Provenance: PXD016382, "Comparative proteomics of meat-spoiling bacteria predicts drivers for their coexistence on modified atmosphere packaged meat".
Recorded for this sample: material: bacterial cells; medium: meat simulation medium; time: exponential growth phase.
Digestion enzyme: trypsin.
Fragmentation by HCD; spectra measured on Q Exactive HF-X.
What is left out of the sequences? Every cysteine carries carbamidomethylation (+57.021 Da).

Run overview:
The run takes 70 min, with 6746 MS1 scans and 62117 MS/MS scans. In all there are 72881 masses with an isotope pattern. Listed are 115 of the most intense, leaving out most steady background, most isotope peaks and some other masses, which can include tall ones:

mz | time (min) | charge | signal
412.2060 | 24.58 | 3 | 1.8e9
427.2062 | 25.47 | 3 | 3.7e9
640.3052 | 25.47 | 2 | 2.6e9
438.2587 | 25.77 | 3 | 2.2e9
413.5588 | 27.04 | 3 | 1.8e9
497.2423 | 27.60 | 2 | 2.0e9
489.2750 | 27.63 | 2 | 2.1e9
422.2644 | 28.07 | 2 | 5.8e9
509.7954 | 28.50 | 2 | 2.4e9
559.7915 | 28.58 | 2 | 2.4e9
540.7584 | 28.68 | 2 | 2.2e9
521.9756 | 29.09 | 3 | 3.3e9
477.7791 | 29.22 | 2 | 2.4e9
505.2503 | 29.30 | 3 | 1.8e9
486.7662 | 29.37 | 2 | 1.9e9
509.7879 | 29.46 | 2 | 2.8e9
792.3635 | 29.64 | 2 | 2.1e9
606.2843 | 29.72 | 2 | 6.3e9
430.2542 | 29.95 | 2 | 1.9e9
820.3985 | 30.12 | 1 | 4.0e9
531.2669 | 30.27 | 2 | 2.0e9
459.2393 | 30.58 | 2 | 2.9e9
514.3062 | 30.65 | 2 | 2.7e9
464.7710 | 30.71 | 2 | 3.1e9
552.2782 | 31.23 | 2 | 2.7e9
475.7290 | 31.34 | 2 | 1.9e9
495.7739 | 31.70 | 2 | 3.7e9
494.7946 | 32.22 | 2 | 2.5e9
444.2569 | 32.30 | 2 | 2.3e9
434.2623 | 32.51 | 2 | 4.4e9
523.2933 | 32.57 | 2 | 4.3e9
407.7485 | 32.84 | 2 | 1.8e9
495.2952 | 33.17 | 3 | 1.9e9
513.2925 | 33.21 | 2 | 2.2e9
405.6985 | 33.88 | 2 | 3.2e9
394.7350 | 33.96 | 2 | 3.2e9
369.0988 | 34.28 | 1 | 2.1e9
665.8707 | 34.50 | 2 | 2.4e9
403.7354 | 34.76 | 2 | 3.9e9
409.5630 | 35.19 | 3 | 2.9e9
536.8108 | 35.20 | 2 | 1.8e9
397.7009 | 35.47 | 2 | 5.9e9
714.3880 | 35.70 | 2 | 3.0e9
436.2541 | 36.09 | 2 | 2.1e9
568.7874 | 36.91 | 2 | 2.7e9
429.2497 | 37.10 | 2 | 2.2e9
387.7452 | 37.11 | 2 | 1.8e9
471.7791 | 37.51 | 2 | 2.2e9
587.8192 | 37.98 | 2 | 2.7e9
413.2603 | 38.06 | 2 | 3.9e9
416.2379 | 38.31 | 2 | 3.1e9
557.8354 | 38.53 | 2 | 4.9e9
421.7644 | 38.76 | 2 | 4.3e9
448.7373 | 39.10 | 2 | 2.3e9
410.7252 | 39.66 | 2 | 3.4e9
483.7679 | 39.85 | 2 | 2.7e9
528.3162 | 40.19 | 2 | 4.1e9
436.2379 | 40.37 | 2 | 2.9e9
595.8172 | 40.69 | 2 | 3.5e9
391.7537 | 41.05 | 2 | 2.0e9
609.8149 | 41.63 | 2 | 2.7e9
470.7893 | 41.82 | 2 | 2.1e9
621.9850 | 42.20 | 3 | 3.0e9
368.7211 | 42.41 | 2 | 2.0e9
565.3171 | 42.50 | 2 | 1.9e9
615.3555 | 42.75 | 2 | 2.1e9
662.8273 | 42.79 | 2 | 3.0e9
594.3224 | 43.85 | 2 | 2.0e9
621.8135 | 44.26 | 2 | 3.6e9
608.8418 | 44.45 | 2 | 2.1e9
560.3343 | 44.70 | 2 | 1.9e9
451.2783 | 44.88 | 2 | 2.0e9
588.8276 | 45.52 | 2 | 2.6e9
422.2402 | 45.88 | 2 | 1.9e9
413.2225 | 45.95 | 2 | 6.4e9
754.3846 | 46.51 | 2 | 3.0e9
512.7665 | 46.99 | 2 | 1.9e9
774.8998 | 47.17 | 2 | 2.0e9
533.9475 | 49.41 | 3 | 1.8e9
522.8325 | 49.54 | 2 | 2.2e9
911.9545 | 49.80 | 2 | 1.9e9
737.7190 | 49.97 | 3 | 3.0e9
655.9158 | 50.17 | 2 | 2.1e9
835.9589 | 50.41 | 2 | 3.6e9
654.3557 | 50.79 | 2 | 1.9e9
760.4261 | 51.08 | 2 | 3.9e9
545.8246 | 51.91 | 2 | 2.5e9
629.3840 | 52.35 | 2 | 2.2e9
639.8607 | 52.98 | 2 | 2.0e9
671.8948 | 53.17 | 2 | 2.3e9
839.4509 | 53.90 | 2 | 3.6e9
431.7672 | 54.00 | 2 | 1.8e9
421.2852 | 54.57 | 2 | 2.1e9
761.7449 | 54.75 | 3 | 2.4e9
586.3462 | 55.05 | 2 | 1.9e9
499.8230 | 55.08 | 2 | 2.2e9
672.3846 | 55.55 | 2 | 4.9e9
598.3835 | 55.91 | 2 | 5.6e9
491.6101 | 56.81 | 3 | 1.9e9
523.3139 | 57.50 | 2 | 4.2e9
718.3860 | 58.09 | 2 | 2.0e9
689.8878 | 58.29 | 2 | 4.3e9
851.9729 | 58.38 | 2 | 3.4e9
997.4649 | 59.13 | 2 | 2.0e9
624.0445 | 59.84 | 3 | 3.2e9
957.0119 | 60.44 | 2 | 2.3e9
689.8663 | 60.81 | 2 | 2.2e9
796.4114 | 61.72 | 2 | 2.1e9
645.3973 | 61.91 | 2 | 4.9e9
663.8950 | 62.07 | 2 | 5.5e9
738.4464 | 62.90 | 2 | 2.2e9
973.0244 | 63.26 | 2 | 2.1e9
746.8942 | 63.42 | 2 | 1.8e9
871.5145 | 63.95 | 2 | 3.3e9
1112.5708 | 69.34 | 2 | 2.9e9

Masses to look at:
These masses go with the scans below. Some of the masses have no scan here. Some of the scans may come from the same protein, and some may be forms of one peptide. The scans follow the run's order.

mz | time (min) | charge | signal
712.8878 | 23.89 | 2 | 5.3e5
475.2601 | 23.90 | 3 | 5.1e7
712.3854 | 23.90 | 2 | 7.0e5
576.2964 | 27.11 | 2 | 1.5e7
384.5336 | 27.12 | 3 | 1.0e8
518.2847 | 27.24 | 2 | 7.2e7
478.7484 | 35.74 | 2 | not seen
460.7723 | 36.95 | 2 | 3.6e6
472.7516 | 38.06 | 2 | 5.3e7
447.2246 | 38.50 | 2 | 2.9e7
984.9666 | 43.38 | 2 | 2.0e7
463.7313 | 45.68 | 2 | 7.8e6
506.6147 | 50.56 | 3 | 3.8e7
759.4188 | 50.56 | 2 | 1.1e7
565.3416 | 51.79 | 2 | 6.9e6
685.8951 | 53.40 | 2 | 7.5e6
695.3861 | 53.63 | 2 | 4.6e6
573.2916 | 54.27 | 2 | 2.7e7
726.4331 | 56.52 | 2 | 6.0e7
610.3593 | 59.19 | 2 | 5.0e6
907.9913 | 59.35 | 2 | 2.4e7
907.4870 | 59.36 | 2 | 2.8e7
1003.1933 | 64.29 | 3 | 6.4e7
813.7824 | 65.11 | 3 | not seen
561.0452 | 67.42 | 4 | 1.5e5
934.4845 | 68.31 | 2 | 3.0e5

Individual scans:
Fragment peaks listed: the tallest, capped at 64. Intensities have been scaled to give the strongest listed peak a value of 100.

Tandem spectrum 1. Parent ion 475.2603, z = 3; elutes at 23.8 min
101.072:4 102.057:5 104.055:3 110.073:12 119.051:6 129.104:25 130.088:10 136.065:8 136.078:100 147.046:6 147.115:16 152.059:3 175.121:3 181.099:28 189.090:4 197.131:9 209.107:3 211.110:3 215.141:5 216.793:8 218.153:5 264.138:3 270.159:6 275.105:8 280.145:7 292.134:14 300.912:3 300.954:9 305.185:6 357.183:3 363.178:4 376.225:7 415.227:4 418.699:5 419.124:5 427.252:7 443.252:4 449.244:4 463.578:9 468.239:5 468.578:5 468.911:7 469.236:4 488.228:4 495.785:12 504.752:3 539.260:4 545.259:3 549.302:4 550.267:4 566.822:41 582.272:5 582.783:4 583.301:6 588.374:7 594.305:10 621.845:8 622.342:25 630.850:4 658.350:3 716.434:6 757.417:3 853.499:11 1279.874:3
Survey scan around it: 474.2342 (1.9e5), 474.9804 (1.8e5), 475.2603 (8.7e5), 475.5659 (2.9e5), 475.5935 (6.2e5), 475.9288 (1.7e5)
Annotated peaks: 147.115 y1 +K; 218.153 y2 +A; 305.185 y3 +S; 376.225 y4 +A; 588.374 y6 +LV; 716.434 y7 +Q; 853.499 y8 +H; 427.252 y8^2; 495.785 y9^2 +H; 566.822 y11^2 +AA; 630.850 y12^2 +Q; 292.134 b2 +YQ; 363.178 b3 +A; 418.699 b7^2; 129.104 y1-18; 130.088 y1-17; 621.845 y12-18^2; 622.342 y12-17^2; 275.105 b2-17; 264.138 a2; 209.107 int(AH); 280.145 int(AAH); 101.072 Imm-Q; 110.073 Imm-H; 136.078 Imm-Y
ID: YQAAHHQLVASAK [very high]
From: 6-phospho-beta-glucosidase (CKN69_05230, A0A7Z8CZN6)

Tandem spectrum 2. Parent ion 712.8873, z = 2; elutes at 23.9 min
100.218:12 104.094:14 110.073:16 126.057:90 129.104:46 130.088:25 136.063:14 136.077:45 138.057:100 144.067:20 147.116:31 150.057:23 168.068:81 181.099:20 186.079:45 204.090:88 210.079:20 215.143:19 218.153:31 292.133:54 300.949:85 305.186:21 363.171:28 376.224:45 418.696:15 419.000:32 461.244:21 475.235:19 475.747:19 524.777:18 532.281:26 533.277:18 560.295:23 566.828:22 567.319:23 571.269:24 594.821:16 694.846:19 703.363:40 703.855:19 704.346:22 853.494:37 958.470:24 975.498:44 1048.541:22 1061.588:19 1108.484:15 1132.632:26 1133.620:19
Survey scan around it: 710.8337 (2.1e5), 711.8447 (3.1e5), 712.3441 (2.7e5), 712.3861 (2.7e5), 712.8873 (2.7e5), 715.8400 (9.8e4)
Annotated peaks: 147.116 y1 +K; 218.153 y2 +A; 305.186 y3 +S; 376.224 y4 +A; 853.494 y8; 1061.588 y10 +AH; 1132.632 y11 +A; 566.828 y11^2; 292.133 b2 +YQ; 363.171 b3 +A; 571.269 b5 +AH; 418.696 b7^2 +HQ; 475.235 b8^2 +L; 1048.541 b9 +V; 524.777 b9^2; 560.295 b10^2 +A; 129.104 y1-18; 130.088 y1-17; 110.073 Imm-H; 136.077 Imm-Y
ID: YQAAHHQLVASAK with an M+1 precursor [very high]
From: 6-phospho-beta-glucosidase (CKN69_05230, A0A7Z8CZN6)

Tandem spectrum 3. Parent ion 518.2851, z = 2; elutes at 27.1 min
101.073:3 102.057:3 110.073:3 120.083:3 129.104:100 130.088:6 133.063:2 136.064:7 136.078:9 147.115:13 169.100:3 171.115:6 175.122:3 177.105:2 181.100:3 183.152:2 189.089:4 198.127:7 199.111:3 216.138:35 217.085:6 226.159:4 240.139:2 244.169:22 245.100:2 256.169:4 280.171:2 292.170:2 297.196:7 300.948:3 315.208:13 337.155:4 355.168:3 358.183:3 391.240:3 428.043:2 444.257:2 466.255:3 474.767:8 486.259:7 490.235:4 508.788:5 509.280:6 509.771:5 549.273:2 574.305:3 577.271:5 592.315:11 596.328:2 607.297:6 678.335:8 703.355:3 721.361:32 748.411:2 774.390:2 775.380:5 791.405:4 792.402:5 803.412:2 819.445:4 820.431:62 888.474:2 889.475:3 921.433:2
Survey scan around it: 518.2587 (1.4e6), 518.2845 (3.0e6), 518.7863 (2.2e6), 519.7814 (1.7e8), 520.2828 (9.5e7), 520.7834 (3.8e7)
Annotated peaks: 147.115 y1 +K; 244.169 y2 +P; 391.240 y3 +F; 592.315 y5 +SN; 721.361 y6 +E; 820.431 y7 +V; 474.767 y8^2 +K; 216.138 b2 +SK; 315.208 b3 +V; 792.402 b7; 129.104 y1-18; 130.088 y1-17; 226.159 y2-18; 574.305 y5-18; 703.355 y6-18; 803.412 y7-17; 466.255 y8-17^2; 198.127 b2-18; 199.111 b2-17; 297.196 b3-18; 774.390 b7-18; 775.380 b7-17; 509.280 precursor-18^2; 509.771 precursor-17^2; 189.089 int(ES-28); 217.085 int(ES); 102.057 Imm-E; 120.083 Imm-F
ID: SKVESNFPK [very high]
From: 6-phospho-beta-glucosidase (CKN69_05230, A0A7Z8CZN6)

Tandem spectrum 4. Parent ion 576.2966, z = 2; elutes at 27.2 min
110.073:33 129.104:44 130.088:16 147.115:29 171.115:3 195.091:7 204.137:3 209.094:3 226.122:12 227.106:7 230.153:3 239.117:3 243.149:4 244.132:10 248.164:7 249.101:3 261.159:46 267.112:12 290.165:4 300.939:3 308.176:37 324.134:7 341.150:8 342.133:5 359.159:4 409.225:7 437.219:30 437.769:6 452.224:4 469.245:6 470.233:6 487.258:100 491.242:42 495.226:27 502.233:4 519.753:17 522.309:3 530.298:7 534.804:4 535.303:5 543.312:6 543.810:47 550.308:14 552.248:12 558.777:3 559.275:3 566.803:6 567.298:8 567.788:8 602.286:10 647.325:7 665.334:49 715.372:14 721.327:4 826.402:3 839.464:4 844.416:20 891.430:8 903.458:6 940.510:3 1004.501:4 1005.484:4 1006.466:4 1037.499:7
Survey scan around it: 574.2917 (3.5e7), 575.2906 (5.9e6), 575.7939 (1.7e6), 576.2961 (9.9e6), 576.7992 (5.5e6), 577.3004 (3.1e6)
Annotated peaks: 147.115 y1 +K; 261.159 y2 +N; 487.258 y4 +PE; 602.286 y5 +D; 715.372 y6 +I; 844.416 y7 +E; 491.242 y8^2 +H; 519.753 y9^2 +G; 171.115 b2 +LG; 308.176 b3 +H; 437.219 b4 +E; 550.308 b5 +I; 665.334 b6 +D; 891.430 b8 +PE; 1005.484 b9 +N; 129.104 y1-18; 130.088 y1-17; 243.149 y2-18; 244.132 y2-17; 469.245 y4-18; 470.233 y4-17; 826.402 y7-18; 290.165 b3-18; 647.325 b6-18; 409.225 a4; 522.309 a5; 567.788 precursor-17^2; 195.091 int(GH); 209.094 int(PE-18); 227.106 int(PE); 239.117 int(HE-28); 249.101 int(HE-18); 267.112 int(HE); 324.134 int(GHE); 341.150 int(PEN); 342.133 int(DPE); 495.226 int(HEID); 110.073 Imm-H
ID: LGHEIDPENK [very high]
From: a variant or close relative of 6-phospho-beta-glucosidase (CKN69_05230, A0A7Z8CZN6)

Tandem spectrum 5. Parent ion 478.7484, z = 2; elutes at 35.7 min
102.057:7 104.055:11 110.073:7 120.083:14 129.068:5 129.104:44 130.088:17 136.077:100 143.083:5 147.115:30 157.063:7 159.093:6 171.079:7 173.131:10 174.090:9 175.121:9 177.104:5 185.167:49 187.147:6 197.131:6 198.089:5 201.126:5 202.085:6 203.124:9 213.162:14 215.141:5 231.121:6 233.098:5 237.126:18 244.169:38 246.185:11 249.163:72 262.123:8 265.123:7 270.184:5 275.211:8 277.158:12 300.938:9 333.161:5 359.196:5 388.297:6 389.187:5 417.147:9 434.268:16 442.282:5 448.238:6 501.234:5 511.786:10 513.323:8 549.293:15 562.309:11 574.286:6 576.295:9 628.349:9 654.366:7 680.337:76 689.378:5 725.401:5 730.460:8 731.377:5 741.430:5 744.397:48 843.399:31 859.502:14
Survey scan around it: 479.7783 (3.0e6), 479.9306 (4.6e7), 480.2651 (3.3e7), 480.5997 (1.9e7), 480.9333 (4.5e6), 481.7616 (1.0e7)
Annotated peaks: 147.115 y1 +K; 246.185 y2 +V; 434.268 y4 +ST; 549.293 y5 +D; 680.337 y6 +M; 843.399 y7 +Y; 277.158 b2 +LY; 129.104 y1-18; 130.088 y1-17; 249.163 a2; 173.131 int(TV-28); 201.126 int(TV); 104.055 Imm-M; 136.077 Imm-Y
ID: LYMDSTVK [very high]
From: LD-carboxypeptidase (CKN69_10105, A0A7Z8G4P4)

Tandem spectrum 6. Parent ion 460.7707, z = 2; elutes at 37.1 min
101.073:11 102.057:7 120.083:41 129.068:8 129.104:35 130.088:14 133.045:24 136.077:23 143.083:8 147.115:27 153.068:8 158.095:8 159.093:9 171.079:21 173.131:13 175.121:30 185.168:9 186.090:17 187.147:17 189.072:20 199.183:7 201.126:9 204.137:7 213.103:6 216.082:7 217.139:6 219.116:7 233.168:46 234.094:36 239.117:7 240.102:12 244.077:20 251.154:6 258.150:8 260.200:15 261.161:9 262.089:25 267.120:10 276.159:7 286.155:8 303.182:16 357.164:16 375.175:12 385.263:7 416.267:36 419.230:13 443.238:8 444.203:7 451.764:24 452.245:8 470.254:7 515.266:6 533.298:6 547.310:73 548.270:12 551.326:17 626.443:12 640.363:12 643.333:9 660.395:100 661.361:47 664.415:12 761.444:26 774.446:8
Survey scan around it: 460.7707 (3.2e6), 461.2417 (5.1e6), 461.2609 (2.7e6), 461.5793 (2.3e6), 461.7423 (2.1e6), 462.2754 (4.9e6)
Annotated peaks: 147.115 y1 +K; 260.200 y2 +L; 551.326 y4 +YQ; 664.415 y5 +L; 129.104 y1-18; 130.088 y1-17; 239.117 b2-18; 240.102 b2-17; 515.266 b4-18; 643.333 b5-18; 101.073 a1; 451.764 precursor-18^2; 136.077 Imm-Y
ID: QQLYQLK [high]
From: LD-carboxypeptidase (CKN69_10105, A0A7Z8G4P4)
Likely interfering peptide: CTLMIQR, charge 2, m/z 461.24; its peaks: 175.121 y1; 262.089 b2; 303.182 y2; 375.175 b3; 416.267 y3; 547.310 y4; 660.395 y5; 761.444 y6

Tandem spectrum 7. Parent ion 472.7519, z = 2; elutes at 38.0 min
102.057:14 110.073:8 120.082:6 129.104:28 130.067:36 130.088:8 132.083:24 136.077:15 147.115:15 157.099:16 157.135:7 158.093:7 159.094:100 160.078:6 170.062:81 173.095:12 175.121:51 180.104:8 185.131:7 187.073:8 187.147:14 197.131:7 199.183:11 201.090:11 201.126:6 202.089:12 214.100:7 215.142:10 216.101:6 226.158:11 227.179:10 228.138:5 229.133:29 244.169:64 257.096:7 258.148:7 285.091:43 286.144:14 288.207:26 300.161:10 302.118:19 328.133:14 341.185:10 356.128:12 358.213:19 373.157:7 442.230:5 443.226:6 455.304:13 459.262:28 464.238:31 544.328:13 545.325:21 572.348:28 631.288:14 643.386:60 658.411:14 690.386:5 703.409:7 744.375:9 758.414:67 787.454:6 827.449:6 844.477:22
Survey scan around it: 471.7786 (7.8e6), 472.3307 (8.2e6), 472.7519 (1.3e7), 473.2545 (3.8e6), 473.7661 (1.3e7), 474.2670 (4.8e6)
Annotated peaks: 147.115 y1 +K; 244.169 y2 +P; 358.213 y3 +N; 459.262 y4 +T; 572.348 y5 +L; 643.386 y6 +A; 758.414 y7 +D; 302.118 b2 +WD; 373.157 b3 +A; 129.104 y1-18; 130.088 y1-17; 226.158 y2-18; 341.185 y3-17; 464.238 precursor-17^2; 300.161 int(DAL); 159.094 Imm-W
ID: WDALTNPK [very high]
From: 6-phospho-beta-glucosidase (CKN69_05230, A0A7Z8CZN6)

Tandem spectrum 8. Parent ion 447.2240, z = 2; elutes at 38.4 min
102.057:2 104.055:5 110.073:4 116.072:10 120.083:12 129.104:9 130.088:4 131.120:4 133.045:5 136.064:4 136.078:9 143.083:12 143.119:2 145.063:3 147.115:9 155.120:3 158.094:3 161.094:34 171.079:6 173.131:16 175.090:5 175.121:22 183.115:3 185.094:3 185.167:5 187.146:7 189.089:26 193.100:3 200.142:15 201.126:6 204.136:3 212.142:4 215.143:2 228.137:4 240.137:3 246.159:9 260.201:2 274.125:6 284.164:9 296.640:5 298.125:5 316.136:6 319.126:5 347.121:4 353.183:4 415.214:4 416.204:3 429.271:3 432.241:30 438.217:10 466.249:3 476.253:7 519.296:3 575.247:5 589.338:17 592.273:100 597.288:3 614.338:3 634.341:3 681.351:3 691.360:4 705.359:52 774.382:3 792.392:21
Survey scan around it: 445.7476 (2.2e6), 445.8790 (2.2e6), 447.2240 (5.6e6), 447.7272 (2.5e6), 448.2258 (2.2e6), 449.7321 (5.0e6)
Annotated peaks: 175.121 y1 +R; 246.159 y2 +A; 432.241 y3 +W; 592.273 y4 +C; 296.640 y4^2; 705.359 y5 +I; 353.183 y5^2; 792.392 y6 +S; 189.089 b2 +TS; 158.094 y1-17; 415.214 y3-17; 575.247 y4-17; 774.382 y6-18; 171.079 b2-18; 284.164 b3-18; 161.094 a2; 438.217 precursor-18^2; 173.131 int(SI-28); 183.115 int(SI-18); 201.126 int(SI); 274.125 int(IC); 319.126 int(CW-28); 347.121 int(CW); 133.045 Imm-C(cam)
ID: TSICWAR [very high]
From: 6-phospho-beta-glucosidase (CKN69_05230, A0A7Z8CZN6)

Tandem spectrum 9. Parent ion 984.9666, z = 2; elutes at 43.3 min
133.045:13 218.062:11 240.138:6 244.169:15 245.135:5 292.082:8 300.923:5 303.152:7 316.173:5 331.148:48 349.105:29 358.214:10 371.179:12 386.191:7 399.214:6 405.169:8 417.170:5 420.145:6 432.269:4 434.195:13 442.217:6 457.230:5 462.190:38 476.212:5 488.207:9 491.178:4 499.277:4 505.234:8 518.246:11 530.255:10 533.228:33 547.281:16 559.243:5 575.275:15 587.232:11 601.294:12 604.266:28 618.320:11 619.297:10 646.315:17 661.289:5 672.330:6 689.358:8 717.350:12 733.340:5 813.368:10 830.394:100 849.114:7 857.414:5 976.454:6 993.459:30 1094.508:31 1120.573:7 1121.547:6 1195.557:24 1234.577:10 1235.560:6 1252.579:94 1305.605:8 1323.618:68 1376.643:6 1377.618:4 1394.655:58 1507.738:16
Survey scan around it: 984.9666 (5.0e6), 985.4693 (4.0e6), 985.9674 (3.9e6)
Annotated peaks: 244.169 y2 +PK; 358.214 y3 +N; 518.246 y4 +C; 619.297 y5 +T; 733.340 y6 +N; 830.394 y7 +P; 993.459 y8 +Y; 1094.508 y9 +T; 1195.557 y10 +T; 1252.579 y11 +G; 1323.618 y12 +A; 1394.655 y13 +A; 1507.738 y14 +L; 331.148 b3 +IGC; 462.190 b4 +M; 575.275 b5 +L; 646.315 b6 +A; 717.350 b7 +A; 813.368 y7-17; 1234.577 y11-18; 1235.560 y11-17; 1305.605 y12-18; 1376.643 y13-18; 1377.618 y13-17; 857.414 b9-18; 303.152 a3; 434.195 a4; 547.281 a5; 618.320 a6; 689.358 a7; 218.062 int(GC); 245.135 int(ML); 292.082 int(CM); 316.173 int(MLA); 349.105 int(GCM); 405.169 int(CML); 587.232 int(PNTCN); 133.045 Imm-C(cam)
ID: IGCMLAAGTTYPNTCNPK [very high]
From: 6-phospho-beta-glucosidase (CKN69_05230, A0A7Z8CZN6)

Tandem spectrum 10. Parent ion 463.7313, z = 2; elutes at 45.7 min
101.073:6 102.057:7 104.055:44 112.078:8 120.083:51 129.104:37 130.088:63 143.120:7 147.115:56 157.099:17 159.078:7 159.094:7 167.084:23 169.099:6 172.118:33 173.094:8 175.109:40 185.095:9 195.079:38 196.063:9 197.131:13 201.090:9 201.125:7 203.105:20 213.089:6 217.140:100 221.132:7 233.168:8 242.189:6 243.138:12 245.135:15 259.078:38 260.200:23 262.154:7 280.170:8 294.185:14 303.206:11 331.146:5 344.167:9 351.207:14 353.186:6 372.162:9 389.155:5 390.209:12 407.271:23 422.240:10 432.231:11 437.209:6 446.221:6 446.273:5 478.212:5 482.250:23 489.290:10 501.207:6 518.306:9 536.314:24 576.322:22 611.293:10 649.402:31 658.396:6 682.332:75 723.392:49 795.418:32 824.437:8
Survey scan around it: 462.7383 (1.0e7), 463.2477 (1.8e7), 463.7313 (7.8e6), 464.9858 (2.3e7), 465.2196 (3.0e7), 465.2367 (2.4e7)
Annotated peaks: 147.115 y1 +K; 294.185 y2 +F; 351.207 y3 +G; 482.250 y4 +M; 611.293 y5 +E; 682.332 y6 +A; 795.418 y7 +L; 245.135 b2 +ML; 129.104 y1-18; 130.088 y1-17; 217.140 a2; 173.094 int(AE-28); 201.090 int(AE); 389.155 int(AEMG); 102.057 Imm-E; 104.055 Imm-M; 120.083 Imm-F
ID: MLAEMGFK [high]
From: 6-phospho-beta-glucosidase (CKN69_05230, A0A7Z8CZN6)

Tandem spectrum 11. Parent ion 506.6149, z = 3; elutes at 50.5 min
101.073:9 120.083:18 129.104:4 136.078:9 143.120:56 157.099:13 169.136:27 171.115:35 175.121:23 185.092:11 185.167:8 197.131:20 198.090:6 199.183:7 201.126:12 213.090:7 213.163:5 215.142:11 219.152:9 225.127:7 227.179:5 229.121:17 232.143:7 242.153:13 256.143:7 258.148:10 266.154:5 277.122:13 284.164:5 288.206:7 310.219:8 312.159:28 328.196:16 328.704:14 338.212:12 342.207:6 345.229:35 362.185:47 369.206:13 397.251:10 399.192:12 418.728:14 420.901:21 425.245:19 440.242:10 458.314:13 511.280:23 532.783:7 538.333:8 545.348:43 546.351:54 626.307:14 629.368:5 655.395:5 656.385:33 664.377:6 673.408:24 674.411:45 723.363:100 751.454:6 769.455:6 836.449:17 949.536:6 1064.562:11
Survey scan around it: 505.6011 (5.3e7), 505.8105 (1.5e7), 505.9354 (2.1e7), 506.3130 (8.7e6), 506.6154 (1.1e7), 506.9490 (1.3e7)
Annotated peaks: 175.121 y1 +R; 232.143 y2 +G; 369.206 y3 +H; 440.242 y4 +A; 511.280 y5 +A; 256.143 y5^2; 626.307 y6 +D; 723.363 y7 +P; 362.185 y7^2; 836.449 y8 +L; 418.728 y8^2; 949.536 y9 +I; 1064.562 y10 +D; 532.783 y10^2; 420.901 y12^3 +PV; 171.115 b2 +GL; 258.148 b3 +S; 664.377 b7-18; 143.120 a2; 266.154 int(SPV-18); 284.164 int(SPV); 312.159 int(PVD); 342.207 int(DIL); 397.251 int(LSPV); 399.192 int(SPVD); 425.245 int(PVDI); 538.333 int(PVDIL)
ID: GLSPVDILPDAAHGR [very high]
From: 6-phospho-beta-glucosidase (CKN69_05230, A0A7Z8CZN6)

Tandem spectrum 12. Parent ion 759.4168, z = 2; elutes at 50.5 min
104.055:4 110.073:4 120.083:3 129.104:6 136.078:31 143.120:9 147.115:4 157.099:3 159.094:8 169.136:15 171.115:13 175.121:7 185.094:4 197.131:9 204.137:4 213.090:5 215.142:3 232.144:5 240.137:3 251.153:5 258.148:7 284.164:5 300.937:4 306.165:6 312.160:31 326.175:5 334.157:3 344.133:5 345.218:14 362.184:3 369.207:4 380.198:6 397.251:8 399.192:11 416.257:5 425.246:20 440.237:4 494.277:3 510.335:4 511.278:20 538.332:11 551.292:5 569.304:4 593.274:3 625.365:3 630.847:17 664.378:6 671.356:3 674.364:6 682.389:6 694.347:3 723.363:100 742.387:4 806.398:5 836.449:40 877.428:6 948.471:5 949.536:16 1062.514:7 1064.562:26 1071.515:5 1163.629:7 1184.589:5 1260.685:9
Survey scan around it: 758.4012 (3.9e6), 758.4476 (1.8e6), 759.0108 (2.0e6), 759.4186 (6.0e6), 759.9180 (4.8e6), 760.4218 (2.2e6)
Same neutral mass as scan 11, in a different charge state and at about the same time. The peaks in common include that scan's y2, y3, y5, y7, y7^2, y8, y9 and y10.
Annotated peaks: 175.121 y1 +R; 232.144 y2 +G; 369.207 y3 +H; 511.278 y5 +AA; 723.363 y7 +PD; 362.184 y7^2; 836.449 y8 +L; 949.536 y9 +I; 1064.562 y10 +D; 1163.629 y11 +V; 1260.685 y12 +P; 630.847 y12^2; 674.364 y13^2 +S; 171.115 b2 +GL; 258.148 b3 +S; 569.304 b6 +PVD; 682.389 b7 +I; 240.137 b3-18; 551.292 b6-18; 664.378 b7-18; 143.120 a2; 157.099 int(SP-28); 169.136 int(PV-28); 185.094 int(SP); 197.131 int(PV); 213.090 int(PD); 284.164 int(SPV); 312.160 int(PVD); 326.175 int(LPD); 397.251 int(LSPV); 399.192 int(SPVD); 425.246 int(PVDI); 538.332 int(PVDIL); 110.073 Imm-H
ID: GLSPVDILPDAAHGR [very high]
From: 6-phospho-beta-glucosidase (CKN69_05230, A0A7Z8CZN6)

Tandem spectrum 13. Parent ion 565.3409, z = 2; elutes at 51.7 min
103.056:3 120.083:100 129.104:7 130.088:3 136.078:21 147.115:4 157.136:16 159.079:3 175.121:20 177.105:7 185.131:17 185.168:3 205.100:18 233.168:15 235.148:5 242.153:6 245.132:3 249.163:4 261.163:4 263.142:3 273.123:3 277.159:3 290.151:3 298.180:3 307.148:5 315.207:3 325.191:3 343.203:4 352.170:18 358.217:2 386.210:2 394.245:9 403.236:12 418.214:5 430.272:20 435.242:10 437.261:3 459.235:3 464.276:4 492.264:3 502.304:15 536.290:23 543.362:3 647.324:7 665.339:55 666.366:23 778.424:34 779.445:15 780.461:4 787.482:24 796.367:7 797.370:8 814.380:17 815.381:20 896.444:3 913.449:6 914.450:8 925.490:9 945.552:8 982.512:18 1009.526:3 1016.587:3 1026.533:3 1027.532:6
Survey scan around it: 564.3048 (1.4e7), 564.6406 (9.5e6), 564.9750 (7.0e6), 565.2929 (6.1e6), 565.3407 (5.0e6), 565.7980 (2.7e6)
Annotated peaks: 147.115 y1 +K; 430.272 y4 +PSV; 543.362 y5 +L; 787.482 y7 +PF; 394.245 y7^2; 945.552 y9 +GT; 1016.587 y10 +A; 185.131 b2 +LA; 242.153 b3 +G; 343.203 b4 +T; 129.104 y1-18; 130.088 y1-17; 315.207 y3-18; 464.276 y9-18^2; 325.191 b4-18; 157.136 a2; 298.180 int(LPS); 358.217 int(PFL); 120.083 Imm-F
ID: LAGTPFLPSVK [very high]
From: LD-carboxypeptidase (CKN69_10105, A0A7Z8G4P4)
Likely interfering peptide: FGFIETPYR, charge 2, m/z 565.30; its peaks: 175.121 y1; 205.100 b2; 352.170 b3; 435.242 y3; 536.290 y4; 665.339 y5; 778.424 y6; 925.490 y7; 982.512 y8

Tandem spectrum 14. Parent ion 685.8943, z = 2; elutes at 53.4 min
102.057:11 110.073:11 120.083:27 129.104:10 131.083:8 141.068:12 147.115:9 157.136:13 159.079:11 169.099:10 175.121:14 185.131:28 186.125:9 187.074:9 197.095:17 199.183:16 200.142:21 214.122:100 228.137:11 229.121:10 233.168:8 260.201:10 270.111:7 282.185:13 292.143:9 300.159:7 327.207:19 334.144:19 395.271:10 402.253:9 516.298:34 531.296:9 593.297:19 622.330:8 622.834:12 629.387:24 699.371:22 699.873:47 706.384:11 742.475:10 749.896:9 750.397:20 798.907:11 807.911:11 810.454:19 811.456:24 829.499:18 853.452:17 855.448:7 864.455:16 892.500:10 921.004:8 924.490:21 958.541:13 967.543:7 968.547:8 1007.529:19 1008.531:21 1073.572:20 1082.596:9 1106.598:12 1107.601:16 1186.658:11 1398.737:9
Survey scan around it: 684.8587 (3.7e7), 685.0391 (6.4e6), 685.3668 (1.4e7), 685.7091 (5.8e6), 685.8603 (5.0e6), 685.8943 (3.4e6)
Annotated peaks: 175.121 y1 +R; 402.253 y3 +NI; 516.298 y5 +GG; 629.387 y6 +I; 829.499 y8 +SL; 958.541 y9 +E; 1073.572 y10 +D; 1186.658 y11 +L; 185.131 b2 +IA; 157.136 a2; 102.057 Imm-E
ID: IALDESLIGGNIR [very high]
From: LD-carboxypeptidase (CKN69_10105, A0A7Z8G4P4)
Likely interfering peptide: GEFIAFIGTSGSGK, charge 2, m/z 685.86; its peaks: 147.115 y1; 187.074 b2; 334.144 b3; 593.297 y7; 706.384 y8; 853.452 y9; 924.490 y10

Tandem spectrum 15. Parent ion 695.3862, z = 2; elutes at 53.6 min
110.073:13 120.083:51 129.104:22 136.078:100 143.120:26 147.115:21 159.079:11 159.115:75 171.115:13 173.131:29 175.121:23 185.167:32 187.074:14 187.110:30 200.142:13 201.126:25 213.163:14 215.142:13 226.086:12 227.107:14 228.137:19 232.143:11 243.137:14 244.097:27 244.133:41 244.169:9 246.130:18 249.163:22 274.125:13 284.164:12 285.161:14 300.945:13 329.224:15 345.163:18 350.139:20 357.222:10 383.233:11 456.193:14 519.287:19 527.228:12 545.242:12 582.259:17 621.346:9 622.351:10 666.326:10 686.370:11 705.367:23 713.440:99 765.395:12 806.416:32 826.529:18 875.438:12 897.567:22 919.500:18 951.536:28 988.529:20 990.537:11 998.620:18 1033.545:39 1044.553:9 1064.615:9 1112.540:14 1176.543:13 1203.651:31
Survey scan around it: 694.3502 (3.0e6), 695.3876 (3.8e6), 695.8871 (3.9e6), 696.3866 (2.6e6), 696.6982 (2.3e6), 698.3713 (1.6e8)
Annotated peaks: 147.115 y1 +K; 519.287 y5; 705.367 y6 +W; 806.416 y7 +T; 919.500 y8 +L; 1033.545 y9 +N; 1203.651 y11 +GI; 187.110 b2 +SV; 244.133 b3 +G; 357.222 b4 +I; 129.104 y1-18; 159.115 a2; 329.224 a4; 686.370 precursor-18^2; 285.161 int(GIN); 345.163 int(TWG)
ID: SVGINLTWGTVDK [high]
From: LD-carboxypeptidase (CKN69_10105, A0A7Z8G4P4)

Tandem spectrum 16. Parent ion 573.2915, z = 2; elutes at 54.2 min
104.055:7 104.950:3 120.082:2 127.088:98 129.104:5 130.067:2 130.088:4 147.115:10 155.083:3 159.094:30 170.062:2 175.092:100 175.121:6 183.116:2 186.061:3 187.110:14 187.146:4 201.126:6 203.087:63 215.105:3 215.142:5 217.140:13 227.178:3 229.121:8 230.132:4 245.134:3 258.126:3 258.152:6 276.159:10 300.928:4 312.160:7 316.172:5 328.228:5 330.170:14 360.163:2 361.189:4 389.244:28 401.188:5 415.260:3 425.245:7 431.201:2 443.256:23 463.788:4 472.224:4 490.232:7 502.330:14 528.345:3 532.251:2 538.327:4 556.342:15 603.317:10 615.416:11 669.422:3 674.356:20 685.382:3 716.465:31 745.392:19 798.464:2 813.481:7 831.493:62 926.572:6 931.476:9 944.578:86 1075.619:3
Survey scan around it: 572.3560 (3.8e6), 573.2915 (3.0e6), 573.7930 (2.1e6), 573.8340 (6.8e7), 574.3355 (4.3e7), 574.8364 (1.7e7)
Annotated peaks: 175.121 y1 +R; 361.189 y3 +AD; 490.232 y4 +E; 603.317 y5 +L; 674.356 y6 +A; 745.392 y7 +A; 931.476 y8 +W; 215.105 b2 +DV; 401.188 b3 +W; 472.224 b4 +A; 187.110 a2; 159.094 Imm-W
ID: DVWAALEADR [very high]
From: 6-phospho-beta-glucosidase (CKN69_05230, A0A7Z8CZN6)
Likely interfering peptide: AMLDTLIIEK, charge 2, m/z 573.83; its peaks: 147.115 y1; 203.087 b2; 276.159 y2; 316.172 b3; 389.244 y3; 431.201 b4; 502.330 y4; 532.251 b5; 615.416 y5; 716.465 y6; 831.493 y7; 944.578 y8; 1075.619 y9

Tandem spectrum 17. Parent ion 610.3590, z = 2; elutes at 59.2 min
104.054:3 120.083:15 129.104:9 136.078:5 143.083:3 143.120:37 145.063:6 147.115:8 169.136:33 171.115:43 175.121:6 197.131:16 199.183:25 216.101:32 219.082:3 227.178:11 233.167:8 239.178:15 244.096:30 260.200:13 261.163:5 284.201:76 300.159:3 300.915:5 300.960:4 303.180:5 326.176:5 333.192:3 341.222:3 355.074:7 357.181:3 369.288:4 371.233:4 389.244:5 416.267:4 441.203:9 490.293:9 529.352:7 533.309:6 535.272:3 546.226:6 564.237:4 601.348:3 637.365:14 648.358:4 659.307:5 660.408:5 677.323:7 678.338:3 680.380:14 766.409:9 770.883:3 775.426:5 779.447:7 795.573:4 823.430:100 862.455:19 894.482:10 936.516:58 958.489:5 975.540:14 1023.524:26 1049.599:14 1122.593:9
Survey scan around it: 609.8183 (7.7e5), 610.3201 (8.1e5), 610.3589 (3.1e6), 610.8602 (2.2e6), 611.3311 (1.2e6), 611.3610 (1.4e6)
Annotated peaks: 147.115 y1 +K; 260.200 y2 +L; 389.244 y3 +E; 490.293 y4 +T; 637.365 y5 +F; 766.409 y6 +E; 823.430 y7 +G; 936.516 y8 +L; 1049.599 y9 +L; 171.115 b2 +GL; 284.201 b3 +L; 129.104 y1-18; 371.233 y3-18; 143.120 a2; 601.348 precursor-18^2; 199.183 int(LL-28); 227.178 int(LL); 300.159 int(LGE); 120.083 Imm-F
ID: GLLLGEFTELK [very high]
From: LD-carboxypeptidase (CKN69_10105, A0A7Z8G4P4)

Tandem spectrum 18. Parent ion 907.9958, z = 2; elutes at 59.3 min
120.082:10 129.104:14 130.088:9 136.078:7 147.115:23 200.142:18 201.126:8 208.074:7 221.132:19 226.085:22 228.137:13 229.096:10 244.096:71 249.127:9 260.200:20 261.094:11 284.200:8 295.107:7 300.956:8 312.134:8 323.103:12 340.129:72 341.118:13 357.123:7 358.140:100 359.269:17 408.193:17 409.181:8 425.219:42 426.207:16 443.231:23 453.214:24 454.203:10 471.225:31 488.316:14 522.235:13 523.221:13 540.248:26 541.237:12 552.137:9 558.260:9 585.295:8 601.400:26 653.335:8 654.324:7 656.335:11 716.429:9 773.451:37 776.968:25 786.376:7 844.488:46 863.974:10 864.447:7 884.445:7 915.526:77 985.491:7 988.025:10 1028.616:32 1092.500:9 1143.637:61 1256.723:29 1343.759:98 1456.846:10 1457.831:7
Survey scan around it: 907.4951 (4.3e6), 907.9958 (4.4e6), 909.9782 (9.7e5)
Annotated peaks: 147.115 y1 +K; 260.200 y2 +L; 359.269 y3 +V; 488.316 y4 +E; 601.400 y5 +L; 716.429 y6 +D; 773.451 y7 +G; 844.488 y8 +A; 915.526 y9 +A; 1028.616 y10 +I; 1143.637 y11 +D; 1256.723 y12 +L; 1343.759 y13 +S; 1456.846 y14 +I; 244.096 b2 +EN; 358.140 b3 +N; 471.225 b4 +I; 558.260 b5 +S; 786.376 b7 +LD; 129.104 y1-18; 130.088 y1-17; 226.085 b2-18; 340.129 b3-18; 341.118 b3-17; 453.214 b4-18; 454.203 b4-17; 540.248 b5-18; 541.237 b5-17; 653.335 b6-18; 654.324 b6-17; 443.231 a4; 200.142 int(NI-28); 201.126 int(IS); 228.137 int(NI); 229.096 int(NN)
ID: ENNISLDIAAGDLEVLK with an M+1 precursor [very high]
From: 6-phospho-beta-glucosidase (CKN69_05230, A0A7Z8CZN6)

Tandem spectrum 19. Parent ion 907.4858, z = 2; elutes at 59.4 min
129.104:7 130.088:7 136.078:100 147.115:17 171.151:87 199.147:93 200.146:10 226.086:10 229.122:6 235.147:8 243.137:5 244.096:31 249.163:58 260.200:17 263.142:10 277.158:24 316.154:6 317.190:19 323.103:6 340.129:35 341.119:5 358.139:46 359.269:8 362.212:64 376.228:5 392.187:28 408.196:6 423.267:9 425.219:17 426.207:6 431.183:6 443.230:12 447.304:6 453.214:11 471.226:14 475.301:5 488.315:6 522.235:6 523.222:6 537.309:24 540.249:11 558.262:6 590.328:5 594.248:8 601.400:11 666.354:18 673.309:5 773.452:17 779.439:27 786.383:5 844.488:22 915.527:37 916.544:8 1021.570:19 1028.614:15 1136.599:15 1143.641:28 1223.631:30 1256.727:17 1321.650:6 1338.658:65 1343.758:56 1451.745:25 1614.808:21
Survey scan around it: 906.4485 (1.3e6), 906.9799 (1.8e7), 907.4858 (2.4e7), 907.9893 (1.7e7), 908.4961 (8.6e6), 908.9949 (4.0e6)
Annotated peaks: 147.115 y1 +K; 260.200 y2 +L; 359.269 y3 +V; 488.315 y4 +E; 601.400 y5 +L; 773.452 y7 +GD; 844.488 y8 +A; 915.527 y9 +A; 1028.614 y10 +I; 1143.641 y11 +D; 1256.727 y12 +L; 1343.758 y13 +S; 244.096 b2 +EN; 358.139 b3 +N; 471.226 b4 +I; 558.262 b5 +S; 129.104 y1-18; 130.088 y1-17; 226.086 b2-18; 340.129 b3-18; 453.214 b4-18; 540.249 b5-18; 443.230 a4; 316.154 int(SLD)
ID: ENNISLDIAAGDLEVLK [high]
From: 6-phospho-beta-glucosidase (CKN69_05230, A0A7Z8CZN6)

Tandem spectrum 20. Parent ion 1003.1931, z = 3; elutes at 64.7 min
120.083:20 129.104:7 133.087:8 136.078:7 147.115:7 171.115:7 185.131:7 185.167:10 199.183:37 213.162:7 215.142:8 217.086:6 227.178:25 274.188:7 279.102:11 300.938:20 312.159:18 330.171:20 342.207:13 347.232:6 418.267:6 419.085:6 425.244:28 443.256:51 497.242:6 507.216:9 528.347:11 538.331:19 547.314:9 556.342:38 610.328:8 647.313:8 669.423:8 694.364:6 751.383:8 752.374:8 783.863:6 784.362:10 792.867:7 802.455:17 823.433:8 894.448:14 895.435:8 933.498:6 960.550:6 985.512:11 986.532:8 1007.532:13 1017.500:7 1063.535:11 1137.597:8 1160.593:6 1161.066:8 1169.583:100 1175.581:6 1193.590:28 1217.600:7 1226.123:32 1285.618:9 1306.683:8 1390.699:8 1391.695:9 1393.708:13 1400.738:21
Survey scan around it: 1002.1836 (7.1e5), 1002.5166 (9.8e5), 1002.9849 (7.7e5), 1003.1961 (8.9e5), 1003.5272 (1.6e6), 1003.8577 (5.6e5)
Annotated peaks: -
ID: unknown

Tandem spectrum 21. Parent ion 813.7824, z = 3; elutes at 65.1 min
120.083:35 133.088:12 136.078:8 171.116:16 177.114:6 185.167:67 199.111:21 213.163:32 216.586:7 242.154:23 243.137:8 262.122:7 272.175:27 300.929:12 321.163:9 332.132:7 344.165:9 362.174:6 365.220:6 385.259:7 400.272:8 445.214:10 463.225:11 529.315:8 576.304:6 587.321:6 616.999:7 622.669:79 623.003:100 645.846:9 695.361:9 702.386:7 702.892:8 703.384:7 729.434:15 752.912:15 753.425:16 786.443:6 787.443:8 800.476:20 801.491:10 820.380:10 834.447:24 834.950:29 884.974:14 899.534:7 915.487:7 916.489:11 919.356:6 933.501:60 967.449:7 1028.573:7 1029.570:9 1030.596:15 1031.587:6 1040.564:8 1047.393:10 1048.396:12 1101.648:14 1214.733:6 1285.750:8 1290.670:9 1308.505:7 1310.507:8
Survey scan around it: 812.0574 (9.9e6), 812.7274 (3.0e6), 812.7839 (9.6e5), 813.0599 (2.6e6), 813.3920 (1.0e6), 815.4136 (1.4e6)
Annotated peaks: -
ID: unidentified

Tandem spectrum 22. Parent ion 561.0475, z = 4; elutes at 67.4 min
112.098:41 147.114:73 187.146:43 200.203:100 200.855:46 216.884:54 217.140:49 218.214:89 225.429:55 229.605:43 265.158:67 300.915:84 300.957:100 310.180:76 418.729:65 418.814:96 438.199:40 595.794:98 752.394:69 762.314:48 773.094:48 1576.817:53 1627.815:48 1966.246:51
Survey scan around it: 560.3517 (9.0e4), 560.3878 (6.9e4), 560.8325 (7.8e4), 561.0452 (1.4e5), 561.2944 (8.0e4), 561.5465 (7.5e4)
Annotated peaks: -
ID: unassigned

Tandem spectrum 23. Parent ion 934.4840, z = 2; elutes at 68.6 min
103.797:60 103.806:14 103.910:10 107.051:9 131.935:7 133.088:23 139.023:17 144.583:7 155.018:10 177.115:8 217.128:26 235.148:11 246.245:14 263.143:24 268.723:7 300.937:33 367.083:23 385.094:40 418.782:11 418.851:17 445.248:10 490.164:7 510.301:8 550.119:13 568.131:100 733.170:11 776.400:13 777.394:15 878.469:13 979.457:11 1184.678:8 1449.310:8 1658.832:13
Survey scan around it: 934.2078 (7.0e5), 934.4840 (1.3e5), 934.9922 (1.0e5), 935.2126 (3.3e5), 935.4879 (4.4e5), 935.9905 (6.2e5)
Annotated peaks: -
ID: unknown

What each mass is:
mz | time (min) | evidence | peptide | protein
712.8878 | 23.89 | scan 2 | YQAAHHQLVASAK with an M+1 precursor | 6-phospho-beta-glucosidase (A0A7Z8CZN6)
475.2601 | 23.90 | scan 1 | YQAAHHQLVASAK | 6-phospho-beta-glucosidase (A0A7Z8CZN6)
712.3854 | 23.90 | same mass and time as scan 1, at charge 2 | YQAAHHQLVASAK | 6-phospho-beta-glucosidase (A0A7Z8CZN6)
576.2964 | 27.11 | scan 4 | LGHEIDPENK | a variant or close relative of 6-phospho-beta-glucosidase (A0A7Z8CZN6)
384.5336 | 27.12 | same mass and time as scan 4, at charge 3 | LGHEIDPENK | a variant or close relative of 6-phospho-beta-glucosidase (A0A7Z8CZN6)
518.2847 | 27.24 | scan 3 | SKVESNFPK | 6-phospho-beta-glucosidase (A0A7Z8CZN6)
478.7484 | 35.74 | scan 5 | LYMDSTVK | LD-carboxypeptidase (A0A7Z8G4P4)
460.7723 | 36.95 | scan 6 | QQLYQLK | LD-carboxypeptidase (A0A7Z8G4P4)
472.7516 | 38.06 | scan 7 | WDALTNPK | 6-phospho-beta-glucosidase (A0A7Z8CZN6)
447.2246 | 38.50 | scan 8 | TSICWAR | 6-phospho-beta-glucosidase (A0A7Z8CZN6)
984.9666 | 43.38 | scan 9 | IGCMLAAGTTYPNTCNPK | 6-phospho-beta-glucosidase (A0A7Z8CZN6)
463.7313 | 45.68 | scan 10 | MLAEMGFK | 6-phospho-beta-glucosidase (A0A7Z8CZN6)
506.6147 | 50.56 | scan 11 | GLSPVDILPDAAHGR | 6-phospho-beta-glucosidase (A0A7Z8CZN6)
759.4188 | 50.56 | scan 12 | GLSPVDILPDAAHGR | 6-phospho-beta-glucosidase (A0A7Z8CZN6)
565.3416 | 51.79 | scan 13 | LAGTPFLPSVK | LD-carboxypeptidase (A0A7Z8G4P4)
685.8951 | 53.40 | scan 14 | IALDESLIGGNIR | LD-carboxypeptidase (A0A7Z8G4P4)
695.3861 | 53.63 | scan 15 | SVGINLTWGTVDK | LD-carboxypeptidase (A0A7Z8G4P4)
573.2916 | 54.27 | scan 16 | DVWAALEADR | 6-phospho-beta-glucosidase (A0A7Z8CZN6)
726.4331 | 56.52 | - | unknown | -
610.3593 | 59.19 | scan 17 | GLLLGEFTELK | LD-carboxypeptidase (A0A7Z8G4P4)
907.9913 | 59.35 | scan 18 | ENNISLDIAAGDLEVLK with an M+1 precursor | 6-phospho-beta-glucosidase (A0A7Z8CZN6)
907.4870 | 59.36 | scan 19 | ENNISLDIAAGDLEVLK | 6-phospho-beta-glucosidase (A0A7Z8CZN6)
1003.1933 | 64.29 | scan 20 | unknown | -
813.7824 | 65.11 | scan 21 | unknown | -
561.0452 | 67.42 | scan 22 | unknown | -
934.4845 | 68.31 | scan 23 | unknown | -

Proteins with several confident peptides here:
- Scans 1, 2, 3, 4, 7, 8, 9, 10, 11, 12, 16, 18 and 19: 10 peptides of 6-phospho-beta-glucosidase (CKN69_05230, A0A7Z8CZN6) or of its close relatives.
- Scans 5, 6, 13, 14, 15 and 17: 6 peptides of LD-carboxypeptidase (CKN69_10105, A0A7Z8G4P4). These scans cover residues 68-75, 155-180, 185-195, 229-239 and 242-248 of its 286 residues.